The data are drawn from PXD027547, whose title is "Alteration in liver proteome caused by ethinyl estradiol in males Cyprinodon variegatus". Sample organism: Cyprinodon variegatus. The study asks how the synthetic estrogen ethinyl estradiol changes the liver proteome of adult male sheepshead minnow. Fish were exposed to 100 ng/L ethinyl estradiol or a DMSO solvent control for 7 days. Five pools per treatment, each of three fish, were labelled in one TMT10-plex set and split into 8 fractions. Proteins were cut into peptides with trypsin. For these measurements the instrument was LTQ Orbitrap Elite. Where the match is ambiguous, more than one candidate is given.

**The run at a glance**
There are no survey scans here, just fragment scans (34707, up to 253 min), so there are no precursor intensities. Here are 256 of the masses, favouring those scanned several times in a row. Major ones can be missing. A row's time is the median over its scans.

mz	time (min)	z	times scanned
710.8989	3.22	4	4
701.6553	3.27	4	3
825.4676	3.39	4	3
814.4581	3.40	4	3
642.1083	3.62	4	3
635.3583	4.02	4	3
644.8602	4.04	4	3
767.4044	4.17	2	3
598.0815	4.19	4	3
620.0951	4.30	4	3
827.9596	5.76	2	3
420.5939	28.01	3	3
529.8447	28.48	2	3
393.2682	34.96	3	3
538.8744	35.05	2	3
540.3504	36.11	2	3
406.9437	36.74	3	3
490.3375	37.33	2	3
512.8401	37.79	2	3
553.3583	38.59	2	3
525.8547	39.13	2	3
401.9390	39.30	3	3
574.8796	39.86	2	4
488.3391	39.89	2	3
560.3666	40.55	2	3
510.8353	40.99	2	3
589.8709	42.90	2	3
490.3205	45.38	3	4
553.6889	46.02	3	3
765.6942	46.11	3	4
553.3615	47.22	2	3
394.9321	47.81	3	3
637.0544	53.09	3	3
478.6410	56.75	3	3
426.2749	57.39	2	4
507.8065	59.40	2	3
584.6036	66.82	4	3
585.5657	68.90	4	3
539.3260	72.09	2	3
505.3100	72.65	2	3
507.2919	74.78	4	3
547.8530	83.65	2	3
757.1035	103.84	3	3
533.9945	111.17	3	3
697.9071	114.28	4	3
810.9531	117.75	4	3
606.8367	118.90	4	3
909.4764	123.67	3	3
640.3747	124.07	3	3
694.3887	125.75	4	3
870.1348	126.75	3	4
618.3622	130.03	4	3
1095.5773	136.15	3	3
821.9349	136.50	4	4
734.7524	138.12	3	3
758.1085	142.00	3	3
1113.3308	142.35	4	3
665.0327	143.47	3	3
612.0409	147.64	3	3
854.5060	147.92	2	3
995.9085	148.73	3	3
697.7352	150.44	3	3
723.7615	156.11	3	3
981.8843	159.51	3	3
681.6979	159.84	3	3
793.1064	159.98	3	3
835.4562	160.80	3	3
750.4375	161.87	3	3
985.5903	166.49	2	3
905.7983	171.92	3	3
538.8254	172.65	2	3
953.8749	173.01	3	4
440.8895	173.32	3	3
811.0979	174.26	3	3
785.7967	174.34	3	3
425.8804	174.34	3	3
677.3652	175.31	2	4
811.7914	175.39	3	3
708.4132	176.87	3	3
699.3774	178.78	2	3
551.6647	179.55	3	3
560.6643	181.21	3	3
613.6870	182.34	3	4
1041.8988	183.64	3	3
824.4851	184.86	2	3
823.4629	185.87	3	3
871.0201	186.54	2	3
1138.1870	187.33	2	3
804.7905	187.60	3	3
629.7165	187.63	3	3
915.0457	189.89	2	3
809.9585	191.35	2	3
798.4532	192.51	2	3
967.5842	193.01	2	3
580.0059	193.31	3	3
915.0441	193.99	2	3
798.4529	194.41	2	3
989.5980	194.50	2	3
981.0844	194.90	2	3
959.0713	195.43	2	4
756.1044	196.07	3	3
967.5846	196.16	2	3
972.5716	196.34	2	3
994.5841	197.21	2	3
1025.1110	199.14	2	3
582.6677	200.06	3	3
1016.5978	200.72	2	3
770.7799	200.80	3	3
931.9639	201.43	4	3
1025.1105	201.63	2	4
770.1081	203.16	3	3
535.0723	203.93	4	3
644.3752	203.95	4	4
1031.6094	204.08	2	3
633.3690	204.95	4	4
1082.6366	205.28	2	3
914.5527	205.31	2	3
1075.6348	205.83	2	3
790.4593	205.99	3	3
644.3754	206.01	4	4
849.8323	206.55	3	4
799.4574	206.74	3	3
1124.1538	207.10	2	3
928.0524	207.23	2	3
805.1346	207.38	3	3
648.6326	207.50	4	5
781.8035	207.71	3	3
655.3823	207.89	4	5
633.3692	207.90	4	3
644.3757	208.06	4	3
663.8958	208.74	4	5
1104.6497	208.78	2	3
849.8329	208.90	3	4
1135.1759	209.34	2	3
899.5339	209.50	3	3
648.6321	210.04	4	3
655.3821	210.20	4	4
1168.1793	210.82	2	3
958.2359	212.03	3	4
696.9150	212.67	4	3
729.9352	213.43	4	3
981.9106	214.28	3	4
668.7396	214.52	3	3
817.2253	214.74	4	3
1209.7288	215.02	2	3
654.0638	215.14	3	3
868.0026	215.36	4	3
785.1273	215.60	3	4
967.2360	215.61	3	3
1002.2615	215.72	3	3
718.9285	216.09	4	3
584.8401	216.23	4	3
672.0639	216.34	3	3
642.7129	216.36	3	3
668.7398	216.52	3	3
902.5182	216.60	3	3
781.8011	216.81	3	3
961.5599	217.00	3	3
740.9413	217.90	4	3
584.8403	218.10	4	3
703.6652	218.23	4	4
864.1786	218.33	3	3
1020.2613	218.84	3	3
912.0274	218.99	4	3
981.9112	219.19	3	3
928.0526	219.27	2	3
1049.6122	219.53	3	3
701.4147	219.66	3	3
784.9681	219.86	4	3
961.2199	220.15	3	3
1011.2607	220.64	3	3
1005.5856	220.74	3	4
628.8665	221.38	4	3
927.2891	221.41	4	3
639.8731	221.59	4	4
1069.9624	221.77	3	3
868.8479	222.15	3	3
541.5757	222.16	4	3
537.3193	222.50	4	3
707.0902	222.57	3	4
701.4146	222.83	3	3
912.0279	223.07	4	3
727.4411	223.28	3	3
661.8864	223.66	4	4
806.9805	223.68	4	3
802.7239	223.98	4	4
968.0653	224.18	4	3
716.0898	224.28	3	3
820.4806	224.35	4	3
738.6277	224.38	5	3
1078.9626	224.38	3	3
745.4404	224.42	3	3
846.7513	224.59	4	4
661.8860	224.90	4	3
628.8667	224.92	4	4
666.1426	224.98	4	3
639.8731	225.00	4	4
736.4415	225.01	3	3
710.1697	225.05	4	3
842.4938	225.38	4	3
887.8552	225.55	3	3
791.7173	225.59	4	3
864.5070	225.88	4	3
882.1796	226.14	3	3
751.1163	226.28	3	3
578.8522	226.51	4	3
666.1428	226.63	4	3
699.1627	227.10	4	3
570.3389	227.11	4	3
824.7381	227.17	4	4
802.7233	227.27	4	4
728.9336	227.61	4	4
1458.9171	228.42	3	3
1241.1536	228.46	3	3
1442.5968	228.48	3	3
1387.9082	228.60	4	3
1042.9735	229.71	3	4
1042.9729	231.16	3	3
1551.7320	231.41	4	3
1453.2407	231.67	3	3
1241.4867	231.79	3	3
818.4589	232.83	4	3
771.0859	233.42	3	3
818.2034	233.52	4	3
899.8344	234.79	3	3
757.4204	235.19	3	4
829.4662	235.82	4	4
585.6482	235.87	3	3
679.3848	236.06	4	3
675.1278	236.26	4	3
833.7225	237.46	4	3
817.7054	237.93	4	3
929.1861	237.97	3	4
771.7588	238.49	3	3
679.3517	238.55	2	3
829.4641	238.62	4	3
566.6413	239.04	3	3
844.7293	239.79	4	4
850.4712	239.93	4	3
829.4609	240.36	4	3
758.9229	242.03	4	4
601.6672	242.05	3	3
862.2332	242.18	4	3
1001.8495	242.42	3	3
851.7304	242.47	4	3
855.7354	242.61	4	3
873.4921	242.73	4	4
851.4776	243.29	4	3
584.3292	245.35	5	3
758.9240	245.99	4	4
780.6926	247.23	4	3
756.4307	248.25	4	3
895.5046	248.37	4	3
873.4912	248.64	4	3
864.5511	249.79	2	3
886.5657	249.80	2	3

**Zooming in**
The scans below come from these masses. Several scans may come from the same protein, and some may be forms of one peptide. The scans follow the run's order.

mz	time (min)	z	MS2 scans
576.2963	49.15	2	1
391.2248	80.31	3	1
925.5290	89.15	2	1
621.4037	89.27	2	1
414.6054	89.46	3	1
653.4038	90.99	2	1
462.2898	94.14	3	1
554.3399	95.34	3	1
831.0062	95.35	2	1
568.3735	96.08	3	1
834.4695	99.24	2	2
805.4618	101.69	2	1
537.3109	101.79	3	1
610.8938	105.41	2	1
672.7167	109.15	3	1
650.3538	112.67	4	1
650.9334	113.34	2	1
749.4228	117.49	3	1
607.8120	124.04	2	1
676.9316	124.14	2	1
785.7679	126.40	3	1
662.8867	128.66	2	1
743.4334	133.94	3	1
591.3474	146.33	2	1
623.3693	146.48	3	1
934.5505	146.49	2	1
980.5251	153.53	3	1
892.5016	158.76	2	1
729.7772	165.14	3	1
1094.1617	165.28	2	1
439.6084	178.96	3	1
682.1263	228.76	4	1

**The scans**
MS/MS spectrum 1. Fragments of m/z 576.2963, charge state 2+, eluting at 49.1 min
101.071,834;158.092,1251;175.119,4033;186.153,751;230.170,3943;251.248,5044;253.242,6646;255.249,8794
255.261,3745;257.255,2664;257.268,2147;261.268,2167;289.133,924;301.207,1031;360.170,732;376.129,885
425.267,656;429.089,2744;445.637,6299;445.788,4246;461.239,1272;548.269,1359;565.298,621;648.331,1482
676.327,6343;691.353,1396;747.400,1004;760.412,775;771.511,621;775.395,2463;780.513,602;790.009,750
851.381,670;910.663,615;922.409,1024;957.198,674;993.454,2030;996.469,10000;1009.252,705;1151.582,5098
Best candidate: (tmt)-AC(cam)SQVAMR [confident, 99%]
Matched peaks:
b4	676.33
precursor	1151.58
y1	175.12
cleaved tag	230.17
b5	775.40
a4	648.33
y6	691.35
b3	548.27
b2	461.24
y1-NH3	158.09
b1	301.21
a5	747.40
y2-NH3	289.13
internal C(cam)SQ	376.13
immonium Q	101.07
y3-NH3	360.17
y7	851.38

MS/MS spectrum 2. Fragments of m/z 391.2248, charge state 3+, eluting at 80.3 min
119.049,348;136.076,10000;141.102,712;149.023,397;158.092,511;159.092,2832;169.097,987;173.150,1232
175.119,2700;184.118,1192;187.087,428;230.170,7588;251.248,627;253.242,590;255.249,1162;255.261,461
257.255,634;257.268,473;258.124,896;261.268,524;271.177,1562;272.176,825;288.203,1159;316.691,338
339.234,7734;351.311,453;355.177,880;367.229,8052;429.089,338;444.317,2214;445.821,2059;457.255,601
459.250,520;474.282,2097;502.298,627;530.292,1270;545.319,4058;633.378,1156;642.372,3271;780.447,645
Best candidate: (tmt)-HYPAWLR [confident, 99%]
Matched peaks:
immonium Y	136.08
b1	367.23
a1	339.23
cleaved tag	230.17
y4	545.32
y5	642.37
immonium W	159.09
y1	175.12
y3	474.28
y2-NH3	271.18
b2	530.29
b1 2+	184.12
y2	288.20
internal PA	169.10
internal AW	258.12
internal PAW	355.18
internal PA-CO	141.10
a2	502.30
y3-NH3	457.26
y1-NH3	158.09

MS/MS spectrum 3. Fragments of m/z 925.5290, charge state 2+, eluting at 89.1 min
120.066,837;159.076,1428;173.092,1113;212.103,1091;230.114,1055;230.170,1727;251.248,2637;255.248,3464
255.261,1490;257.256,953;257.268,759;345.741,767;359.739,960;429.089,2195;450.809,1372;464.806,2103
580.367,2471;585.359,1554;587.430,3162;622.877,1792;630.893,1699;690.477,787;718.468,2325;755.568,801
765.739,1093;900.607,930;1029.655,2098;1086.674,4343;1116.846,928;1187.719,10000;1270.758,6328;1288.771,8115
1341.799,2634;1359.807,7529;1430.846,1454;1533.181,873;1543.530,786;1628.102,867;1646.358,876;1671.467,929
Best candidate: (tmt)-K(tmt)MPITGTTAATGAAT [confident, 99%]
Matched peaks:
b7	1187.72
b8	1288.77
b9	1359.81
b8-H2O	1270.76
b6	1086.67
b1	587.43
b9-H2O	1341.80
b2	718.47
b5	1029.66
cleaved tag	230.17
b7-H2O 2+	585.36
b10	1430.85
internal TG	159.08
y2-H2O	173.09
internal ATG-H2O	212.10
internal ATG	230.11
y1	120.07
a2	690.48

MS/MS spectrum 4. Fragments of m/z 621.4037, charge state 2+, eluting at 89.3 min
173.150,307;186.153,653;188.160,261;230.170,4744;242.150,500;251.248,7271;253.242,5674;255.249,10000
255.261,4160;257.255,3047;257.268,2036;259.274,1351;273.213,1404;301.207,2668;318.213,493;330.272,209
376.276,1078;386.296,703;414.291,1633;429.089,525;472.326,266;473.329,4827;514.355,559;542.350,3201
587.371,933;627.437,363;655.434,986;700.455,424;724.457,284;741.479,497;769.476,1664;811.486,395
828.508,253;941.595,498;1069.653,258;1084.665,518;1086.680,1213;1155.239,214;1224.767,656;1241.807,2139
Best candidate: (tmt)-AIQLNPK(tmt) [confident, 99%]
Matched peaks:
y2	473.33
cleaved tag	230.17
b3	542.35
b1	301.21
b5	769.48
b2	414.29
a1	273.21
y1	376.28
b4	655.43
y3	587.37
a2	386.30
a3	514.36
y6	941.60
a5	741.48
y4	700.46
y5-NH3	811.49
a4	627.44
y5	828.51

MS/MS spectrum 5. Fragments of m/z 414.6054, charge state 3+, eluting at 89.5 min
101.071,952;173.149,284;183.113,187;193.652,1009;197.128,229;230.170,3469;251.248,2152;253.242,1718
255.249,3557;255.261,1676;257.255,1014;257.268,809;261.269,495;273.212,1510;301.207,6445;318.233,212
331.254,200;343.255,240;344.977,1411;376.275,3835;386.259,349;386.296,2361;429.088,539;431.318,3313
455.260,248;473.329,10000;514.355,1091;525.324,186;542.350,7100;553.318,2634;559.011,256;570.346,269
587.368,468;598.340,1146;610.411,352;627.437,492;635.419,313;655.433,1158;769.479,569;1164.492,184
The same neutral mass as scan 4, at another charge and at about the same time. Shared peaks include scan 4's b1, b3, b4, b5, y1, y2 and y3.
Best candidate: (tmt)-AIQLNPK(tmt) [confident, 98%]
Matched peaks:
y2	473.33
b3	542.35
b1	301.21
y1	376.28
cleaved tag	230.17
a2	386.30
a1	273.21
b4	655.43
a3	514.36
immonium Q	101.07
b5	769.48
a4	627.44
y3	587.37
y3-NH3	570.35
b3-NH3	525.32

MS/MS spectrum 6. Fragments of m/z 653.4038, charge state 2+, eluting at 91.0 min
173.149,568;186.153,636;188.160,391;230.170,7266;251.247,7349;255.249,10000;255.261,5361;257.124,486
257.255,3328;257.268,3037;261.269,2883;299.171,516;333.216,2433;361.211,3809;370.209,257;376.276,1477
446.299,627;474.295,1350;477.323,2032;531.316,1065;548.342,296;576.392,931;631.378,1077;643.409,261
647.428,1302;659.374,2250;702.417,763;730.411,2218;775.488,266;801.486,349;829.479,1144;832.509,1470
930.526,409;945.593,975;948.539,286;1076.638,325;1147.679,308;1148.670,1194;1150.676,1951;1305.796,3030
Best candidate: (tmt)-MLGQAVTK(tmt) [confident, 99%]
Matched peaks:
cleaved tag	230.17
b1	361.21
precursor	1305.80
a1	333.22
b4	659.37
b5	730.41
y2	477.32
y1	376.28
y6	832.51
b2	474.30
y4	647.43
b6	829.48
a4	631.38
b3	531.32
y7	945.59
y3	576.39
a5	702.42
a2	446.30
internal LGQ	299.17
internal GQA	257.12
b7	930.53
a6	801.49
y5	775.49
internal LGQA	370.21

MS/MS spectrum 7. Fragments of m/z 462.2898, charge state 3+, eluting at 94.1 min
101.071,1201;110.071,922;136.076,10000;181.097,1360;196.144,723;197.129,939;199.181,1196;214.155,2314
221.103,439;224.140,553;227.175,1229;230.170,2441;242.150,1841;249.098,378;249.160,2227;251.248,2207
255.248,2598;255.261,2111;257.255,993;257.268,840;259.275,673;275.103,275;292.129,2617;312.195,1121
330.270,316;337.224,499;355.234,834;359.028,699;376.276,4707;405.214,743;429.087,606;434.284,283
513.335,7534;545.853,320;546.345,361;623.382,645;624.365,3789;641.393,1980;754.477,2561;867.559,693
Best candidate: LYQLLLQHK(tmt) [confident, 98%]
Matched peaks:
immonium Y	136.08
y2	513.34
y1	376.28
y3-NH3	624.37
internal YQ	292.13
y4	754.48
cleaved tag	230.17
internal QL-CO	214.16
a2	249.16
y3	641.39
internal QL	242.15
internal LL	227.18
immonium Q	101.07
internal LL-CO	199.18
immonium H	110.07
internal QLL	355.23
b3	405.21
y5	867.56
y3-H2O	623.38
y7-NH3 2+	546.35
y5 2+	434.28

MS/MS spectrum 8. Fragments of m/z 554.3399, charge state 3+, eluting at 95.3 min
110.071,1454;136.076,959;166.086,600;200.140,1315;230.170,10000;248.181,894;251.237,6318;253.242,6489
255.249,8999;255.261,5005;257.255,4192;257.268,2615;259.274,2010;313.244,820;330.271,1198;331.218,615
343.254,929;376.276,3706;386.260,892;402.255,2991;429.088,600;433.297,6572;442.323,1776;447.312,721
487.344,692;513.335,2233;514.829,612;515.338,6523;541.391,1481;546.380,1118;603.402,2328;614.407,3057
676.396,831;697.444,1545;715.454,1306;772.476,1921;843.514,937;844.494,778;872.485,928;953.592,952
Best candidate: (tmt)-TAIVTGANTGIGK(tmt) [confident, 99%]
Matched peaks:
cleaved tag	230.17
y2	433.30
b3	515.34
y1	376.28
b4	614.41
b2	402.26
y4	603.40
b6	772.48
b5-H2O	697.44
b5	715.45
y3	546.38
b7	843.51
a3	487.34
b1	331.22

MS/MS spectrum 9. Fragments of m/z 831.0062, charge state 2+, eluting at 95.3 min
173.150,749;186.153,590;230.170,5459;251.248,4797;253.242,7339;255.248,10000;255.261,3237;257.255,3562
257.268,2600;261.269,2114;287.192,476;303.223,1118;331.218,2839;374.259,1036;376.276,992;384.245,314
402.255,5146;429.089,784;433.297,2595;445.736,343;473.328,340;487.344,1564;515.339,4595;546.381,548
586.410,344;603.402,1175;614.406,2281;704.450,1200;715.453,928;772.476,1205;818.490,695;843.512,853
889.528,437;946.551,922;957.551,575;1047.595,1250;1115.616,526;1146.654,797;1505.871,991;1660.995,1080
Same neutral mass as scan 8, in a different charge state and at about the same time. Shared peaks include scan 8's b4, b5, b6, b7, y1, y2, y3 and y4.
Best candidate: (tmt)-TAIVTGANTGIGK(tmt) [confident, 99%]
Matched peaks:
cleaved tag	230.17
b2	402.26
b3	515.34
b1	331.22
y2	433.30
b4	614.41
a3	487.34
y9	1047.60
b6	772.48
y5	704.45
y4	603.40
a1	303.22
precursor	1661.00
a2	374.26
y1	376.28
b5	715.45
y8	946.55
b7	843.51
y6	818.49
b8	957.55
y3	546.38
b10	1115.62
y7	889.53
a4	586.41
b2-H2O	384.25

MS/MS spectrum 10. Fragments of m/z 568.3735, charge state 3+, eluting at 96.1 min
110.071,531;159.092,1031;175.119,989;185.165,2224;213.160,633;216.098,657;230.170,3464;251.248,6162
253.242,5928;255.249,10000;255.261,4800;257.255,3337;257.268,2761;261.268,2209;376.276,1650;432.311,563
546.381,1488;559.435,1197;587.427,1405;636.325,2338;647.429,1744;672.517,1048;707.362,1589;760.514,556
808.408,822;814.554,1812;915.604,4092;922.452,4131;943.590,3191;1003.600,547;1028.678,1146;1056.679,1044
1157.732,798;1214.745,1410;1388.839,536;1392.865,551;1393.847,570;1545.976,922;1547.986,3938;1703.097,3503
Best candidate: (tmt)-K(tmt)INELTGIK(tmt) [confident, 99%]
Matched peaks:
a4	915.60
precursor	1703.10
cleaved tag	230.17
b4	943.59
b3	814.55
y4	647.43
y1	376.28
y3	546.38
b7	1214.75
b1	587.43
a1	559.44
a2	672.52
b5	1056.68
b6	1157.73
y5	760.51
y7	1003.60

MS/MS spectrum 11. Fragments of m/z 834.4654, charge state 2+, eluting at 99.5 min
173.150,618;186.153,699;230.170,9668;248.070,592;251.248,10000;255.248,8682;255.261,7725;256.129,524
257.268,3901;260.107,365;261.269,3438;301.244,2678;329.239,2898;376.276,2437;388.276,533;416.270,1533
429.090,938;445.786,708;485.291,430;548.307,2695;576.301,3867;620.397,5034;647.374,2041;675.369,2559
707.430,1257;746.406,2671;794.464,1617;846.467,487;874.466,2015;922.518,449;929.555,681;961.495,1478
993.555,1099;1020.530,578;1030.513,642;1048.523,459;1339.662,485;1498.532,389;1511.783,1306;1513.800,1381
Best candidate: (tmt)-VSC(cam)VAQSSPFK(tmt) [confident, 99%]
Matched peaks:
cleaved tag	230.17
y3	620.40
b3	576.30
b1	329.24
a3	548.31
a1	301.24
b5	746.41
b4	675.37
y1	376.28
a4	647.37
b6	874.47
y5	794.46
b2	416.27
b7	961.50
y4	707.43
y7	993.56
b8-H2O	1030.51
a8	1020.53
a2	388.28
a6	846.47
b8	1048.52
y6	922.52

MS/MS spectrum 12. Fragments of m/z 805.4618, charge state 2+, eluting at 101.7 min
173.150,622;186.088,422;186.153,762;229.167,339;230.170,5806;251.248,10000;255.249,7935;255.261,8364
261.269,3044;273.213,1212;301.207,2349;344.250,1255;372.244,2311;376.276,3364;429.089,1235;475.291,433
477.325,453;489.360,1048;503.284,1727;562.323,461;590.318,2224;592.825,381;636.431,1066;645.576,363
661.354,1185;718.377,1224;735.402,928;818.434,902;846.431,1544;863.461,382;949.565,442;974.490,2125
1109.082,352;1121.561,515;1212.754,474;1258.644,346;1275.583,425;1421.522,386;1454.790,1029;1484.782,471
Best candidate: (tmt)-AAMSAGQQFIK(tmt) [confident, 99%]
Matched peaks:
cleaved tag	230.17
y1	376.28
b1	301.21
b2	372.24
b4	590.32
b8	974.49
b3	503.28
b7	846.43
a2	344.25
b6	718.38
a1	273.21
b5	661.35
y3	636.43
y2	489.36
a7	818.43
b9	1121.56
a4	562.32
y6	949.57
y6 2+	475.29

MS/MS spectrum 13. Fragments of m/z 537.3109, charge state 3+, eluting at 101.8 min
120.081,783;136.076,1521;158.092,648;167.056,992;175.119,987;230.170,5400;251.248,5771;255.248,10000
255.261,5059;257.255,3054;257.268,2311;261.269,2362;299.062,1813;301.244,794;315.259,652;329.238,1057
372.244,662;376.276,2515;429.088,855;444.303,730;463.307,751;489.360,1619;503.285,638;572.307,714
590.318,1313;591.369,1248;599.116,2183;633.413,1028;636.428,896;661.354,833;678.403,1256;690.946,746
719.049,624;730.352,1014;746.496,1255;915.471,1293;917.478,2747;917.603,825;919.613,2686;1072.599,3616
Same neutral mass as scan 12, at another charge and at about the same time. Shared peaks include scan 12's b2, b3, b4, b5, y1, y2 and y3.
Best candidate: (tmt)-AAMSAGQQFIK(tmt) [fairly confident, 90%]
Matched peaks:
cleaved tag	230.17
y1	376.28
y2	489.36
b4	590.32
y3	636.43
b5	661.35
immonium F	120.08
b4-H2O	572.31
b2	372.24
b3	503.29

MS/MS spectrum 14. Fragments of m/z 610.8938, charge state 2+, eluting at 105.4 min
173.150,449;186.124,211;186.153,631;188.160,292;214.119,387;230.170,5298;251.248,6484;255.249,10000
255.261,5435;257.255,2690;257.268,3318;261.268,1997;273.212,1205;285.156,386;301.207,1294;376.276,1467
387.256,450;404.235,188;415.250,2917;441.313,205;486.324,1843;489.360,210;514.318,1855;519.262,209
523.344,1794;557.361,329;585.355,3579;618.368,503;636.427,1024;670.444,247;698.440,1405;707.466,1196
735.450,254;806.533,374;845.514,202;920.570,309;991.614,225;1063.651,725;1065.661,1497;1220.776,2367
Best candidate: (tmt)-ANVAIFK(tmt) [confident, 99%]
Matched peaks:
cleaved tag	230.17
b4	585.36
b2	415.25
precursor	1220.78
b3	514.32
a3	486.32
y2	523.34
y1	376.28
b5	698.44
b1	301.21
a1	273.21
y4	707.47
y3	636.43
a2	387.26
internal NVA	285.16
y5	806.53
a4	557.36
y6	920.57
a5	670.44
b6	845.51

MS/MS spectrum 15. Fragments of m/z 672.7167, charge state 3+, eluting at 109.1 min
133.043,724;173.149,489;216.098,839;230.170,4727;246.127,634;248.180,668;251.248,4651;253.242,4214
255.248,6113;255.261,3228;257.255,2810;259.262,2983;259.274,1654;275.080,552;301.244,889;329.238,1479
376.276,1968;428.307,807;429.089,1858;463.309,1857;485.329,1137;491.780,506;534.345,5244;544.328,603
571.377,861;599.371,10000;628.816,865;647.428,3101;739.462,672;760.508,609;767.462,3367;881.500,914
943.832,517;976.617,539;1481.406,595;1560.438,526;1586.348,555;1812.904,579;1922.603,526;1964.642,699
Best candidate: (tmt)-VVGNPANTNC(cam)LIASK(tmt) [confident, 99%]
Matched peaks:
b4	599.37
y3	534.35
cleaved tag	230.17
b6	767.46
y4	647.43
y1	376.28
y2	463.31
b1	329.24
b3	485.33
b7	881.50
a1	301.24
a4	571.38
internal NT	216.10
b2	428.31
immonium C(cam)	133.04
a6	739.46
y5	760.51
internal NC(cam)	275.08

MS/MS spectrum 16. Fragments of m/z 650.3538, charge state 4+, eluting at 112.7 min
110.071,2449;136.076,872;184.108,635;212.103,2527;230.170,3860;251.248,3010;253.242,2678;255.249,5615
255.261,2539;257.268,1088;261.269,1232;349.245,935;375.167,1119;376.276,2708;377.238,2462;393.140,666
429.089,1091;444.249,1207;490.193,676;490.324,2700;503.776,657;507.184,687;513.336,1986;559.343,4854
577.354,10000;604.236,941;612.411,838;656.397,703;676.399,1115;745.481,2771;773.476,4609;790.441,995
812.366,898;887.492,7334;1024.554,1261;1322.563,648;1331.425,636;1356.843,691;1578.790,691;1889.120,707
Best candidate: (tmt)-FLSPVVPNYDNVHPNYHK(tmt) [confident, 99%]
Matched peaks:
b3	577.35
y5	887.49
b3-H2O	559.34
b5	773.48
cleaved tag	230.17
a5	745.48
y1	376.28
b2	490.32
internal PN	212.10
b1	377.24
immonium H	110.07
y2	513.34
y6	1024.55
y5 2+	444.25
internal PNY	375.17
y3	676.40
y4	790.44
internal PNYDN	604.24
a1	349.25
immonium Y	136.08
b4-H2O	656.40
internal NYDN	507.18
internal PNYD	490.19
internal NYD	393.14
internal PN-CO	184.11

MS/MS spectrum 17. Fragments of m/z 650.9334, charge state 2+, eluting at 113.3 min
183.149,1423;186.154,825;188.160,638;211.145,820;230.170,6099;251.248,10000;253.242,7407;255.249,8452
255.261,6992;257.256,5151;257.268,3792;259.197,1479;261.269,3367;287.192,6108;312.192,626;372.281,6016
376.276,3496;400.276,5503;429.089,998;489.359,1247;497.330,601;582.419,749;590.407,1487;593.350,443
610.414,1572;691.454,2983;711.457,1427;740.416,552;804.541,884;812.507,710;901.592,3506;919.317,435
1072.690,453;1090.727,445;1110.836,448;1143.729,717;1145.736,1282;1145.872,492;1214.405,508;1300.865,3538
Best candidate: (tmt)-GLPITTIK(tmt) [confident, 99%]
Matched peaks:
b1	287.19
cleaved tag	230.17
a2	372.28
b2	400.28
precursor	1300.87
y6	901.59
y1	376.28
y4	691.45
b4	610.41
y3	590.41
a1	259.20
b5	711.46
y2	489.36
y5	804.54
a4	582.42
b6	812.51
internal PIT	312.19
b3	497.33

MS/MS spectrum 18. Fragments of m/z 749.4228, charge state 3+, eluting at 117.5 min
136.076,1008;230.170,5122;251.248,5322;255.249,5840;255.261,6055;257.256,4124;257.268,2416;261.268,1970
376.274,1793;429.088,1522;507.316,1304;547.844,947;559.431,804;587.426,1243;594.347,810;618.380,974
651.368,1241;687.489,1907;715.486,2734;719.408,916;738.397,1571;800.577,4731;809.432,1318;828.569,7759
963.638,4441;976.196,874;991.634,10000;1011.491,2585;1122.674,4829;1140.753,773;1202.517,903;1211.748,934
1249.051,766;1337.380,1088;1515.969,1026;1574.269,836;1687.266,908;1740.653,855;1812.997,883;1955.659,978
Best candidate: (tmt)-K(tmt)GALYMISDASGSMK(tmt) [confident, 99%]
Matched peaks:
b5	991.63
b4	828.57
cleaved tag	230.17
b6	1122.67
a4	800.58
a5	963.64
b3	715.49
y8	1011.49
a3	687.49
y1	376.27
y5	738.40
y6	809.43
y2	507.32
b1	587.43
y4	651.37
immonium Y	136.08
b7 2+	618.38
b9 2+	719.41
y3	594.35
a1	559.43

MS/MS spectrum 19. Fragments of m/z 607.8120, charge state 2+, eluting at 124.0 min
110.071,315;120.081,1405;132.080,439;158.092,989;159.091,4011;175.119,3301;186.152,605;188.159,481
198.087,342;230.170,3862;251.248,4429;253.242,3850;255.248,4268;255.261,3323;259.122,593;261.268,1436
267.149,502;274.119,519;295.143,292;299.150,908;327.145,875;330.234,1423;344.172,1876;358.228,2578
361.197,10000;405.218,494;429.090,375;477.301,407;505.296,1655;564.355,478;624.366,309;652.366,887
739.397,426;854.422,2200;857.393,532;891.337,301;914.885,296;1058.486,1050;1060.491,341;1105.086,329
Best candidate: (tmt)-QFFSDWR [confident, 98%]
Matched peaks:
y2	361.20
immonium W	159.09
cleaved tag	230.17
y1	175.12
b1	358.23
b5	854.42
y2-NH3	344.17
b2	505.30
a1	330.23
immonium F	120.08
y1-NH3	158.09
b3	652.37
y6	857.39
internal FF-CO	267.15
b4	739.40
a2	477.30
a3	624.37
internal FF	295.14

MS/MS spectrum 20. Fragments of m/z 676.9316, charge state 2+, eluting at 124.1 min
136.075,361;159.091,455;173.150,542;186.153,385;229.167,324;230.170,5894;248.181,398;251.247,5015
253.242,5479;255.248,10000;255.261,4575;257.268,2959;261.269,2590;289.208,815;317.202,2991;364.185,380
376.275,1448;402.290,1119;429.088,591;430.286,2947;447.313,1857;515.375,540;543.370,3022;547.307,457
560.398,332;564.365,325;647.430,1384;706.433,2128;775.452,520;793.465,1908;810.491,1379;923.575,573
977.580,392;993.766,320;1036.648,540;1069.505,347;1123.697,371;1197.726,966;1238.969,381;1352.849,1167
Best candidate: (tmt)-SLLYSIAK(tmt) [confident, 99%]
Matched peaks:
cleaved tag	230.17
b3	543.37
b1	317.20
b2	430.29
b4	706.43
b5	793.47
y2	447.31
y1	376.28
y4	647.43
y5	810.49
precursor	1352.85
a2	402.29
a1	289.21
y6	923.58
a3	515.38
b5-H2O	775.45
b7	977.58
internal LYS	364.19
immonium Y	136.08
y3	560.40

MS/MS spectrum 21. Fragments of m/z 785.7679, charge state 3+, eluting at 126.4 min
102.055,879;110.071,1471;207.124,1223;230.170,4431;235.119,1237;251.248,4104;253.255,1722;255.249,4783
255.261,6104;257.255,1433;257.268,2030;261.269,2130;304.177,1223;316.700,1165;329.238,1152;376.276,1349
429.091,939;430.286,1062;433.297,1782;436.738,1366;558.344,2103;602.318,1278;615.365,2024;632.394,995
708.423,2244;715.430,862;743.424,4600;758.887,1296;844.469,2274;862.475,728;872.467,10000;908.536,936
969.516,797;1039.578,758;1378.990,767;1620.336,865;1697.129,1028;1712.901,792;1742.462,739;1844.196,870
Best candidate: (tmt)-VTQGQEPPHLMSLFQGK(tmt) [confident, 99%]
Matched peaks:
b6	872.47
b5	743.42
cleaved tag	230.17
a6	844.47
y4	708.42
b3	558.34
b4	615.37
y2	433.30
immonium H	110.07
y1	376.28
b12-H2O 2+	758.89
b9 2+	602.32
internal PH	235.12
internal PH-CO	207.12
b1	329.24
b2	430.29
y6	908.54
immonium E	102.06
a5	715.43
b7	969.52
y7	1039.58

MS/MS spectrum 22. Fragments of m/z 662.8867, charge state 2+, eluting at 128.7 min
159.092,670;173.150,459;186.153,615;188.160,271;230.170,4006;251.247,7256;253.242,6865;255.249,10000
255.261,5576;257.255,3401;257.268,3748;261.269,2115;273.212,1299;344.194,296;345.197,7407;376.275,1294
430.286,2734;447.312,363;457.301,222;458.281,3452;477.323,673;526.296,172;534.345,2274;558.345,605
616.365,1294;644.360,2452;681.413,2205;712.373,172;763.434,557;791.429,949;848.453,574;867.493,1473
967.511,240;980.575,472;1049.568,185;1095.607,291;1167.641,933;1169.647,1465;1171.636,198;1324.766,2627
Best candidate: (tmt)-DIWFGTK(tmt) [confident, 99%]
Matched peaks:
b1	345.20
cleaved tag	230.17
b2	458.28
a2	430.29
precursor	1324.77
b3	644.36
y3	534.35
y4	681.41
y5	867.49
y1	376.28
a3	616.37
b4	791.43
y2	477.32
immonium W	159.09
b5	848.45
a4	763.43
y6	980.58

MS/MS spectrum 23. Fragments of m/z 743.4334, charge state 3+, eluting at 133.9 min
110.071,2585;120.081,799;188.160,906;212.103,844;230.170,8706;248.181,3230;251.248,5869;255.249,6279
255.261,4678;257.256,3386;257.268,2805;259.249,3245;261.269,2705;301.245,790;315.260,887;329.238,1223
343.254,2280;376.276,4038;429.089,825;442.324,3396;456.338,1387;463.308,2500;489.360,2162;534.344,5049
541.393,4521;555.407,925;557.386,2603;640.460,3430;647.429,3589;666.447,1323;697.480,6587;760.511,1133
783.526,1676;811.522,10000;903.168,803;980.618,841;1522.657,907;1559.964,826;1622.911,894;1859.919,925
Against scan 15, the neutral mass is about 212.15 Da heavier. Recurring here: that scan's b1, y1, y2, y3, y4 and y5. Moved by the same mass: that scan's b2 to 640.46 (b4 here), b3 to 697.48 (b5 here), b4 to 811.52 (b6 here).
Best candidate: (tmt)-VLVVGNPANTNC(cam)LIASK(tmt) [confident, 99%]
Matched peaks:
b6	811.52
cleaved tag	230.17
b5	697.48
y3	534.34
b3	541.39
y1	376.28
y4	647.43
b4	640.46
b2	442.32
y2	463.31
a6	783.53
b1	329.24
y5	760.51
internal NP	212.10
a1	301.25

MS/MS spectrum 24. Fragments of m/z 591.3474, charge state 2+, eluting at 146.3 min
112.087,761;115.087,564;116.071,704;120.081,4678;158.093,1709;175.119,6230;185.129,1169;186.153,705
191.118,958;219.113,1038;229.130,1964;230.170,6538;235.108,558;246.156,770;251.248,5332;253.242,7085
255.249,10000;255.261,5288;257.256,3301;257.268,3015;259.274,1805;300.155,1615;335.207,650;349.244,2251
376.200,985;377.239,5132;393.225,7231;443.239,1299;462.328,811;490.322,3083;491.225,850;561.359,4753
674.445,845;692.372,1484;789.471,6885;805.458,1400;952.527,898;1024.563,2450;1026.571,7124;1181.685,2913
Best candidate: (tmt)-FIALDFAR [confident, 99%]
Matched peaks:
y3	393.23
b5	789.47
cleaved tag	230.17
y1	175.12
b1	377.24
b3	561.36
immonium F	120.08
b2	490.32
precursor	1181.69
a1	349.24
y2-NH3	229.13
y1-NH3	158.09
internal ALD	300.16
y6	692.37
y7	805.46
internal IA	185.13
internal FA	219.11
y3-NH3	376.20
internal FA-CO	191.12
y4-NH3	491.23
b4	674.45
a2	462.33
y2	246.16
immonium R-NH3	112.09

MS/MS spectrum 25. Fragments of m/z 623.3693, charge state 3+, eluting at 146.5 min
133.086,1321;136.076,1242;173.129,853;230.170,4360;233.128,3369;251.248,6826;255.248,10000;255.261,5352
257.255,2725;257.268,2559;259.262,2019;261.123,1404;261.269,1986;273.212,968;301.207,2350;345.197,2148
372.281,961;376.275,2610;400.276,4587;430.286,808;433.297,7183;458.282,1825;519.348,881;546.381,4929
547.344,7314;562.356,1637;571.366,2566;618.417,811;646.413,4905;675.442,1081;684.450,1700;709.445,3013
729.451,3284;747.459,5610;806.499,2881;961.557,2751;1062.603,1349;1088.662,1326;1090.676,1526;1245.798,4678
Best candidate: (tmt)-AVFVTVDTPYLGK(tmt) [confident, 99%]
Matched peaks:
b3	547.34
y2	433.30
b5	747.46
y3	546.38
b4	646.41
b2	400.28
cleaved tag	230.17
internal PY-CO	233.13
b5-H2O	729.45
y4	709.45
y5	806.50
b7	961.56
y1	376.28
b1	301.21
internal PY	261.12
b8	1062.60
immonium Y	136.08
a1	273.21
a2	372.28
a3	519.35
a4	618.42

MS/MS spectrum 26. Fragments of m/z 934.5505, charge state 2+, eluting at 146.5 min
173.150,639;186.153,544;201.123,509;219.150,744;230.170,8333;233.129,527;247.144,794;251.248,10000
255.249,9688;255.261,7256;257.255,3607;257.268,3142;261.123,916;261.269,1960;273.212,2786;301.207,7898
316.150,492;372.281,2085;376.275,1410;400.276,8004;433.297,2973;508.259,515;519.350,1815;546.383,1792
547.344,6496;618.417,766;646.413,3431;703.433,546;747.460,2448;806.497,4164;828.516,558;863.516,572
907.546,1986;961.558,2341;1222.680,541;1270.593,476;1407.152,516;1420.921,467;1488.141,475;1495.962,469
Same neutral mass as scan 25, in a different charge state and at about the same time. The peaks in common include scan 25's b3, b4, b5, b7, y1, y2, y3 and y5.
Best candidate: (tmt)-AVFVTVDTPYLGK(tmt) [confident, 99%]
Matched peaks:
cleaved tag	230.17
b2	400.28
b1	301.21
b3	547.34
y5	806.50
b4	646.41
y2	433.30
a1	273.21
b5	747.46
b7	961.56
a2	372.28
y6	907.55
a3	519.35
y3	546.38
y1	376.28
internal PY	261.12
internal VF	247.14
a4	618.42
internal VF-CO	219.15
b6-H2O	828.52
y9	1222.68
internal PY-CO	233.13
internal VT	201.12
internal TVD	316.15

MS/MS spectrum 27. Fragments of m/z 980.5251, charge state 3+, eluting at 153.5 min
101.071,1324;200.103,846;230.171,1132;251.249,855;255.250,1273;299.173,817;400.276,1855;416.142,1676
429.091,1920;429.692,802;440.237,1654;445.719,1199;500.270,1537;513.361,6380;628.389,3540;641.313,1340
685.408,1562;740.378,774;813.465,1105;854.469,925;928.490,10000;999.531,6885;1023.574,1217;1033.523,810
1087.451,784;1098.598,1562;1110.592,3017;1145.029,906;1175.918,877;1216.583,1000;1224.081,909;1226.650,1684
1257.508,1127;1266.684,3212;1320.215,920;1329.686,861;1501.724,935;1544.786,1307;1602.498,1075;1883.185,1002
Best candidate: (tmt)-GILN(deam)GQDAVQAVNYGVSGILVSNHGAR [confident, 99%]
Matched peaks:
b7	928.49
b8	999.53
b3	513.36
b4	628.39
y13	1266.68
y11	1110.59
b2	400.28
b10	1226.65
internal N(deam)GQD	416.14
y4	440.24
b5	685.41
b9	1098.60
y6	641.31
immonium Q	101.07
y10	1023.57
cleaved tag	230.17
b6	813.47
internal QA	200.10
internal AVQ	299.17
y7	740.38

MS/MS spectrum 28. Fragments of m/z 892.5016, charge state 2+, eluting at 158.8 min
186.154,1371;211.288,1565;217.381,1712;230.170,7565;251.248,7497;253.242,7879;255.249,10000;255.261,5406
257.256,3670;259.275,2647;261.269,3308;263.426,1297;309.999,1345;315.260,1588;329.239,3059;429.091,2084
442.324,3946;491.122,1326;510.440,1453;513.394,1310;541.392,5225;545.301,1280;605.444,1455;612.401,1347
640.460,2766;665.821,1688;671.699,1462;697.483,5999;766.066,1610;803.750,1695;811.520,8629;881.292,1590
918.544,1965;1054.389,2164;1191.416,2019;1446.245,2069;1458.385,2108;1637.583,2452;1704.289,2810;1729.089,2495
Relative to scan 23, this peptide measures about 444.29 Da lighter. Recurring here: that scan's b1, b2, b3, b4, b5 and b6.
Best candidate: (tmt)-VLVVGNPANTNC(cam)LIA [leaning, 80%]
Matched peaks:
b6	811.52
cleaved tag	230.17
b5	697.48
b3	541.39
b2	442.32
b1	329.24
b4	640.46
a3	513.39

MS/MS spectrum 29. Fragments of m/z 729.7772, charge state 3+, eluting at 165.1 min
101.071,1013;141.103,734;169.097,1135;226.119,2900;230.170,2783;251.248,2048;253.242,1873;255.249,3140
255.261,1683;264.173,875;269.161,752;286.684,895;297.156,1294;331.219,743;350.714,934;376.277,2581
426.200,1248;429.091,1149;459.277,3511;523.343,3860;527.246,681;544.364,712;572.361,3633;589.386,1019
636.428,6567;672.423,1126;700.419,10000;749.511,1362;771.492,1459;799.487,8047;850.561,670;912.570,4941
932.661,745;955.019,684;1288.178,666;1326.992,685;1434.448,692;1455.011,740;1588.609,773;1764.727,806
Best candidate: (tmt)-TQIQVLPAGAETILFK(tmt) [confident, 99%]
Matched peaks:
b4	700.42
b5	799.49
y3	636.43
b6	912.57
y2	523.34
b3	572.36
b2	459.28
internal PAG	226.12
cleaved tag	230.17
y1	376.28
a5	771.49
y4	749.51
internal PAGA	297.16
internal PAGAE	426.20
internal PA	169.10
a4	672.42
immonium Q	101.07
b1	331.22
internal PA-CO	141.10
a3	544.36
internal PAGAET	527.25
y5	850.56

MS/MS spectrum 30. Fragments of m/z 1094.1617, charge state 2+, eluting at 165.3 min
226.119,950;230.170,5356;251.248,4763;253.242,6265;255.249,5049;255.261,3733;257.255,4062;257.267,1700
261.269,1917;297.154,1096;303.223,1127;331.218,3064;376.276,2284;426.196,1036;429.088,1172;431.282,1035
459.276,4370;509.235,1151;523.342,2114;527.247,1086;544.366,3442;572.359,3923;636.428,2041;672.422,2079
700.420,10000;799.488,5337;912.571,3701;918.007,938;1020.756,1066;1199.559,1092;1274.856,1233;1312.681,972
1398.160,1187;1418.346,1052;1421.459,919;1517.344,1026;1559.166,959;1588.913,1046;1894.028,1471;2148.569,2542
Same neutral mass as scan 29, at another charge and at about the same time. Recurring here: that scan's b2, b3, b4, b5, b6, y1, y2 and y3.
Best candidate: (tmt)-TQIQVLPAGAETILFK(tmt) [confident, 99%]
Matched peaks:
b4	700.42
cleaved tag	230.17
b5	799.49
b2	459.28
b3	572.36
b6	912.57
a3	544.37
b1	331.22
y1	376.28
y2	523.34
a4	672.42
y3	636.43
a1	303.22
internal PAGA	297.15
internal PAGAET	527.25
internal PAGAE	426.20
a2	431.28
internal PAG	226.12

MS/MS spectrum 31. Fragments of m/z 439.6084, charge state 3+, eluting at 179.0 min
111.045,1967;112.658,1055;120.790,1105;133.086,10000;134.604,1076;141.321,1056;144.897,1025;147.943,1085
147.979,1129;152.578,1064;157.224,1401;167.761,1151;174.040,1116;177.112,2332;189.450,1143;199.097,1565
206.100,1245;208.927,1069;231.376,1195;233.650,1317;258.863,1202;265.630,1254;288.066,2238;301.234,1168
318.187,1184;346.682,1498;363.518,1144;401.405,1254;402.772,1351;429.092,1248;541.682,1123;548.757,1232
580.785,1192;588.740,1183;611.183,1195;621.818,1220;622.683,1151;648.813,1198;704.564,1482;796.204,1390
Best candidate: not identified

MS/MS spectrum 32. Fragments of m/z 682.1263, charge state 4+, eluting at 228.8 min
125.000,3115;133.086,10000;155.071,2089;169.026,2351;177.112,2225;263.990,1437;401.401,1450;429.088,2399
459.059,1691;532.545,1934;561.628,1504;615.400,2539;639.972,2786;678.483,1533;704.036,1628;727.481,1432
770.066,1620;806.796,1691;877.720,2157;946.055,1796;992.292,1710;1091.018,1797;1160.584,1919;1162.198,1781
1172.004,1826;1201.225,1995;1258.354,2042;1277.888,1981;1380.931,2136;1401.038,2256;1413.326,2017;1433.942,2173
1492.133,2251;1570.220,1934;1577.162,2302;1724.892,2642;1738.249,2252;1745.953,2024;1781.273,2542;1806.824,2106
Best candidate: not identified

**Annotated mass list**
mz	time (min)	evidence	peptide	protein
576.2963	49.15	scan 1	(tmt)-AC(cam)SQVAMR	Malate dehydrogenase (A0A3Q2D570)
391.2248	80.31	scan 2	(tmt)-HYPAWLR	Zgc:64106 (A0A3Q2EBU8)
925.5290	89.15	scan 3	(tmt)-K(tmt)MPITGTTAATGAAT	EIF3L
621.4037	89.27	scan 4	(tmt)-AIQLNPK(tmt)	Regulator of microtubule dynamics protein 1 (A0A3Q2DIT2)
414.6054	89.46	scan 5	(tmt)-AIQLNPK(tmt)	Regulator of microtubule dynamics protein 1 (A0A3Q2DIT2)
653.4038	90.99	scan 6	(tmt)-MLGQAVTK(tmt)	Prohibitin (A0A3Q2DDT2)
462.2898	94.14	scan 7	LYQLLLQHK(tmt)	Regulator of microtubule dynamics protein 1 (A0A3Q2DIT2)
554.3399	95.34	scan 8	(tmt)-TAIVTGANTGIGK(tmt)	Zgc:64106 (A0A3Q2EBU8)
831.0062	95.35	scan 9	(tmt)-TAIVTGANTGIGK(tmt)	Zgc:64106 (A0A3Q2EBU8)
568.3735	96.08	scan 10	(tmt)-K(tmt)INELTGIK(tmt)	26S proteasome regulatory subunit 7 (A0A3Q2G8X1)
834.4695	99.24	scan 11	(tmt)-VSC(cam)VAQSSPFK(tmt)	Scinderin like b (A0A3Q2DR80)
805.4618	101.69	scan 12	(tmt)-AAMSAGQQFIK(tmt)	Scinderin like b (A0A3Q2DR80)
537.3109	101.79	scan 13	(tmt)-AAMSAGQQFIK(tmt)	Scinderin like b (A0A3Q2DR80)
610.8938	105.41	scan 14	(tmt)-ANVAIFK(tmt)	Malate dehydrogenase (A0A3Q2D570)
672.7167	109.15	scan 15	(tmt)-VVGNPANTNC(cam)LIASK(tmt)	Malate dehydrogenase (A0A3Q2D570)
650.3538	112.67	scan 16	(tmt)-FLSPVVPNYDNVHPNYHK(tmt)	EIF3L
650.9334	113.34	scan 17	(tmt)-GLPITTIK(tmt)	Scinderin like b (A0A3Q2DR80)
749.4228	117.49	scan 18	(tmt)-K(tmt)GALYMISDASGSMK(tmt)	Scinderin like b (A0A3Q2DR80)
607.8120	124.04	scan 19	(tmt)-QFFSDWR	Scinderin like b (A0A3Q2DR80)
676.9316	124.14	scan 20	(tmt)-SLLYSIAK(tmt)	Malate dehydrogenase (A0A3Q2D570)
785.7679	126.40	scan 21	(tmt)-VTQGQEPPHLMSLFQGK(tmt)	Scinderin like b (A0A3Q2DR80)
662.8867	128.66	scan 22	(tmt)-DIWFGTK(tmt)	Malate dehydrogenase (A0A3Q2D570)
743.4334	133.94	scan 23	(tmt)-VLVVGNPANTNC(cam)LIASK(tmt)	Malate dehydrogenase (A0A3Q2D570)
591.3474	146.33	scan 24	(tmt)-FIALDFAR	Zgc:64106 (A0A3Q2EBU8)
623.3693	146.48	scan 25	(tmt)-AVFVTVDTPYLGK(tmt)	(S)-2-hydroxy-acid oxidase (A0A3Q2CDN7)
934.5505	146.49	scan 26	(tmt)-AVFVTVDTPYLGK(tmt)	(S)-2-hydroxy-acid oxidase (A0A3Q2CDN7)
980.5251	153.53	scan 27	(tmt)-GILN(deam)GQDAVQAVNYGVSGILVSNHGAR	(S)-2-hydroxy-acid oxidase (A0A3Q2CDN7)
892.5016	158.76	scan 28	(tmt)-VLVVGNPANTNC(cam)LIA (uncertain)	Malate dehydrogenase (A0A3Q2D570), if the peptide is right
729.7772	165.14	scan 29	(tmt)-TQIQVLPAGAETILFK(tmt)	Scinderin like b (A0A3Q2DR80)
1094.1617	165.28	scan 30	(tmt)-TQIQVLPAGAETILFK(tmt)	Scinderin like b (A0A3Q2DR80)
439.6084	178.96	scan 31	unknown	-
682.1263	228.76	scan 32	unknown	-

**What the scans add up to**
- Scans 1, 14, 15, 20, 22 and 23: 6 peptides of Malate dehydrogenase (A0A3Q2D570). These scans cover residues 36-43, 121-127, 143-159, 180-187 and 273-279 of its 350 residues. Scan 28 may belong here too.
- Scans 2, 8, 9 and 24: 3 peptides of Zgc:64106 (A0A3Q2EBU8). These scans cover residues 44-64 and 244-250 of its 321 residues.
- Scans 3 and 16: 2 peptides of Eukaryotic translation initiation factor 3 subunit L (EIF3L, A0A3Q2C6V5). These scans cover residues 415-432 and 554-568 of its 570 residues.
- Scans 4, 5 and 7: 2 peptides of Regulator of microtubule dynamics protein 1 (A0A3Q2DIT2). These scans cover residues 100-108 and 195-201 of its 308 residues.
- Scans 11, 12, 13, 17, 18, 19, 21, 29 and 30: 7 peptides of Scinderin like b (A0A3Q2DR80). These scans cover residues 241-266, 285-295, 303-325, 454-470 and 631-638 of its 670 residues.
- Scans 25, 26 and 27: 2 peptides of (S)-2-hydroxy-acid oxidase (A0A3Q2CDN7). These scans cover residues 159-171 and 241-267 of its 374 residues.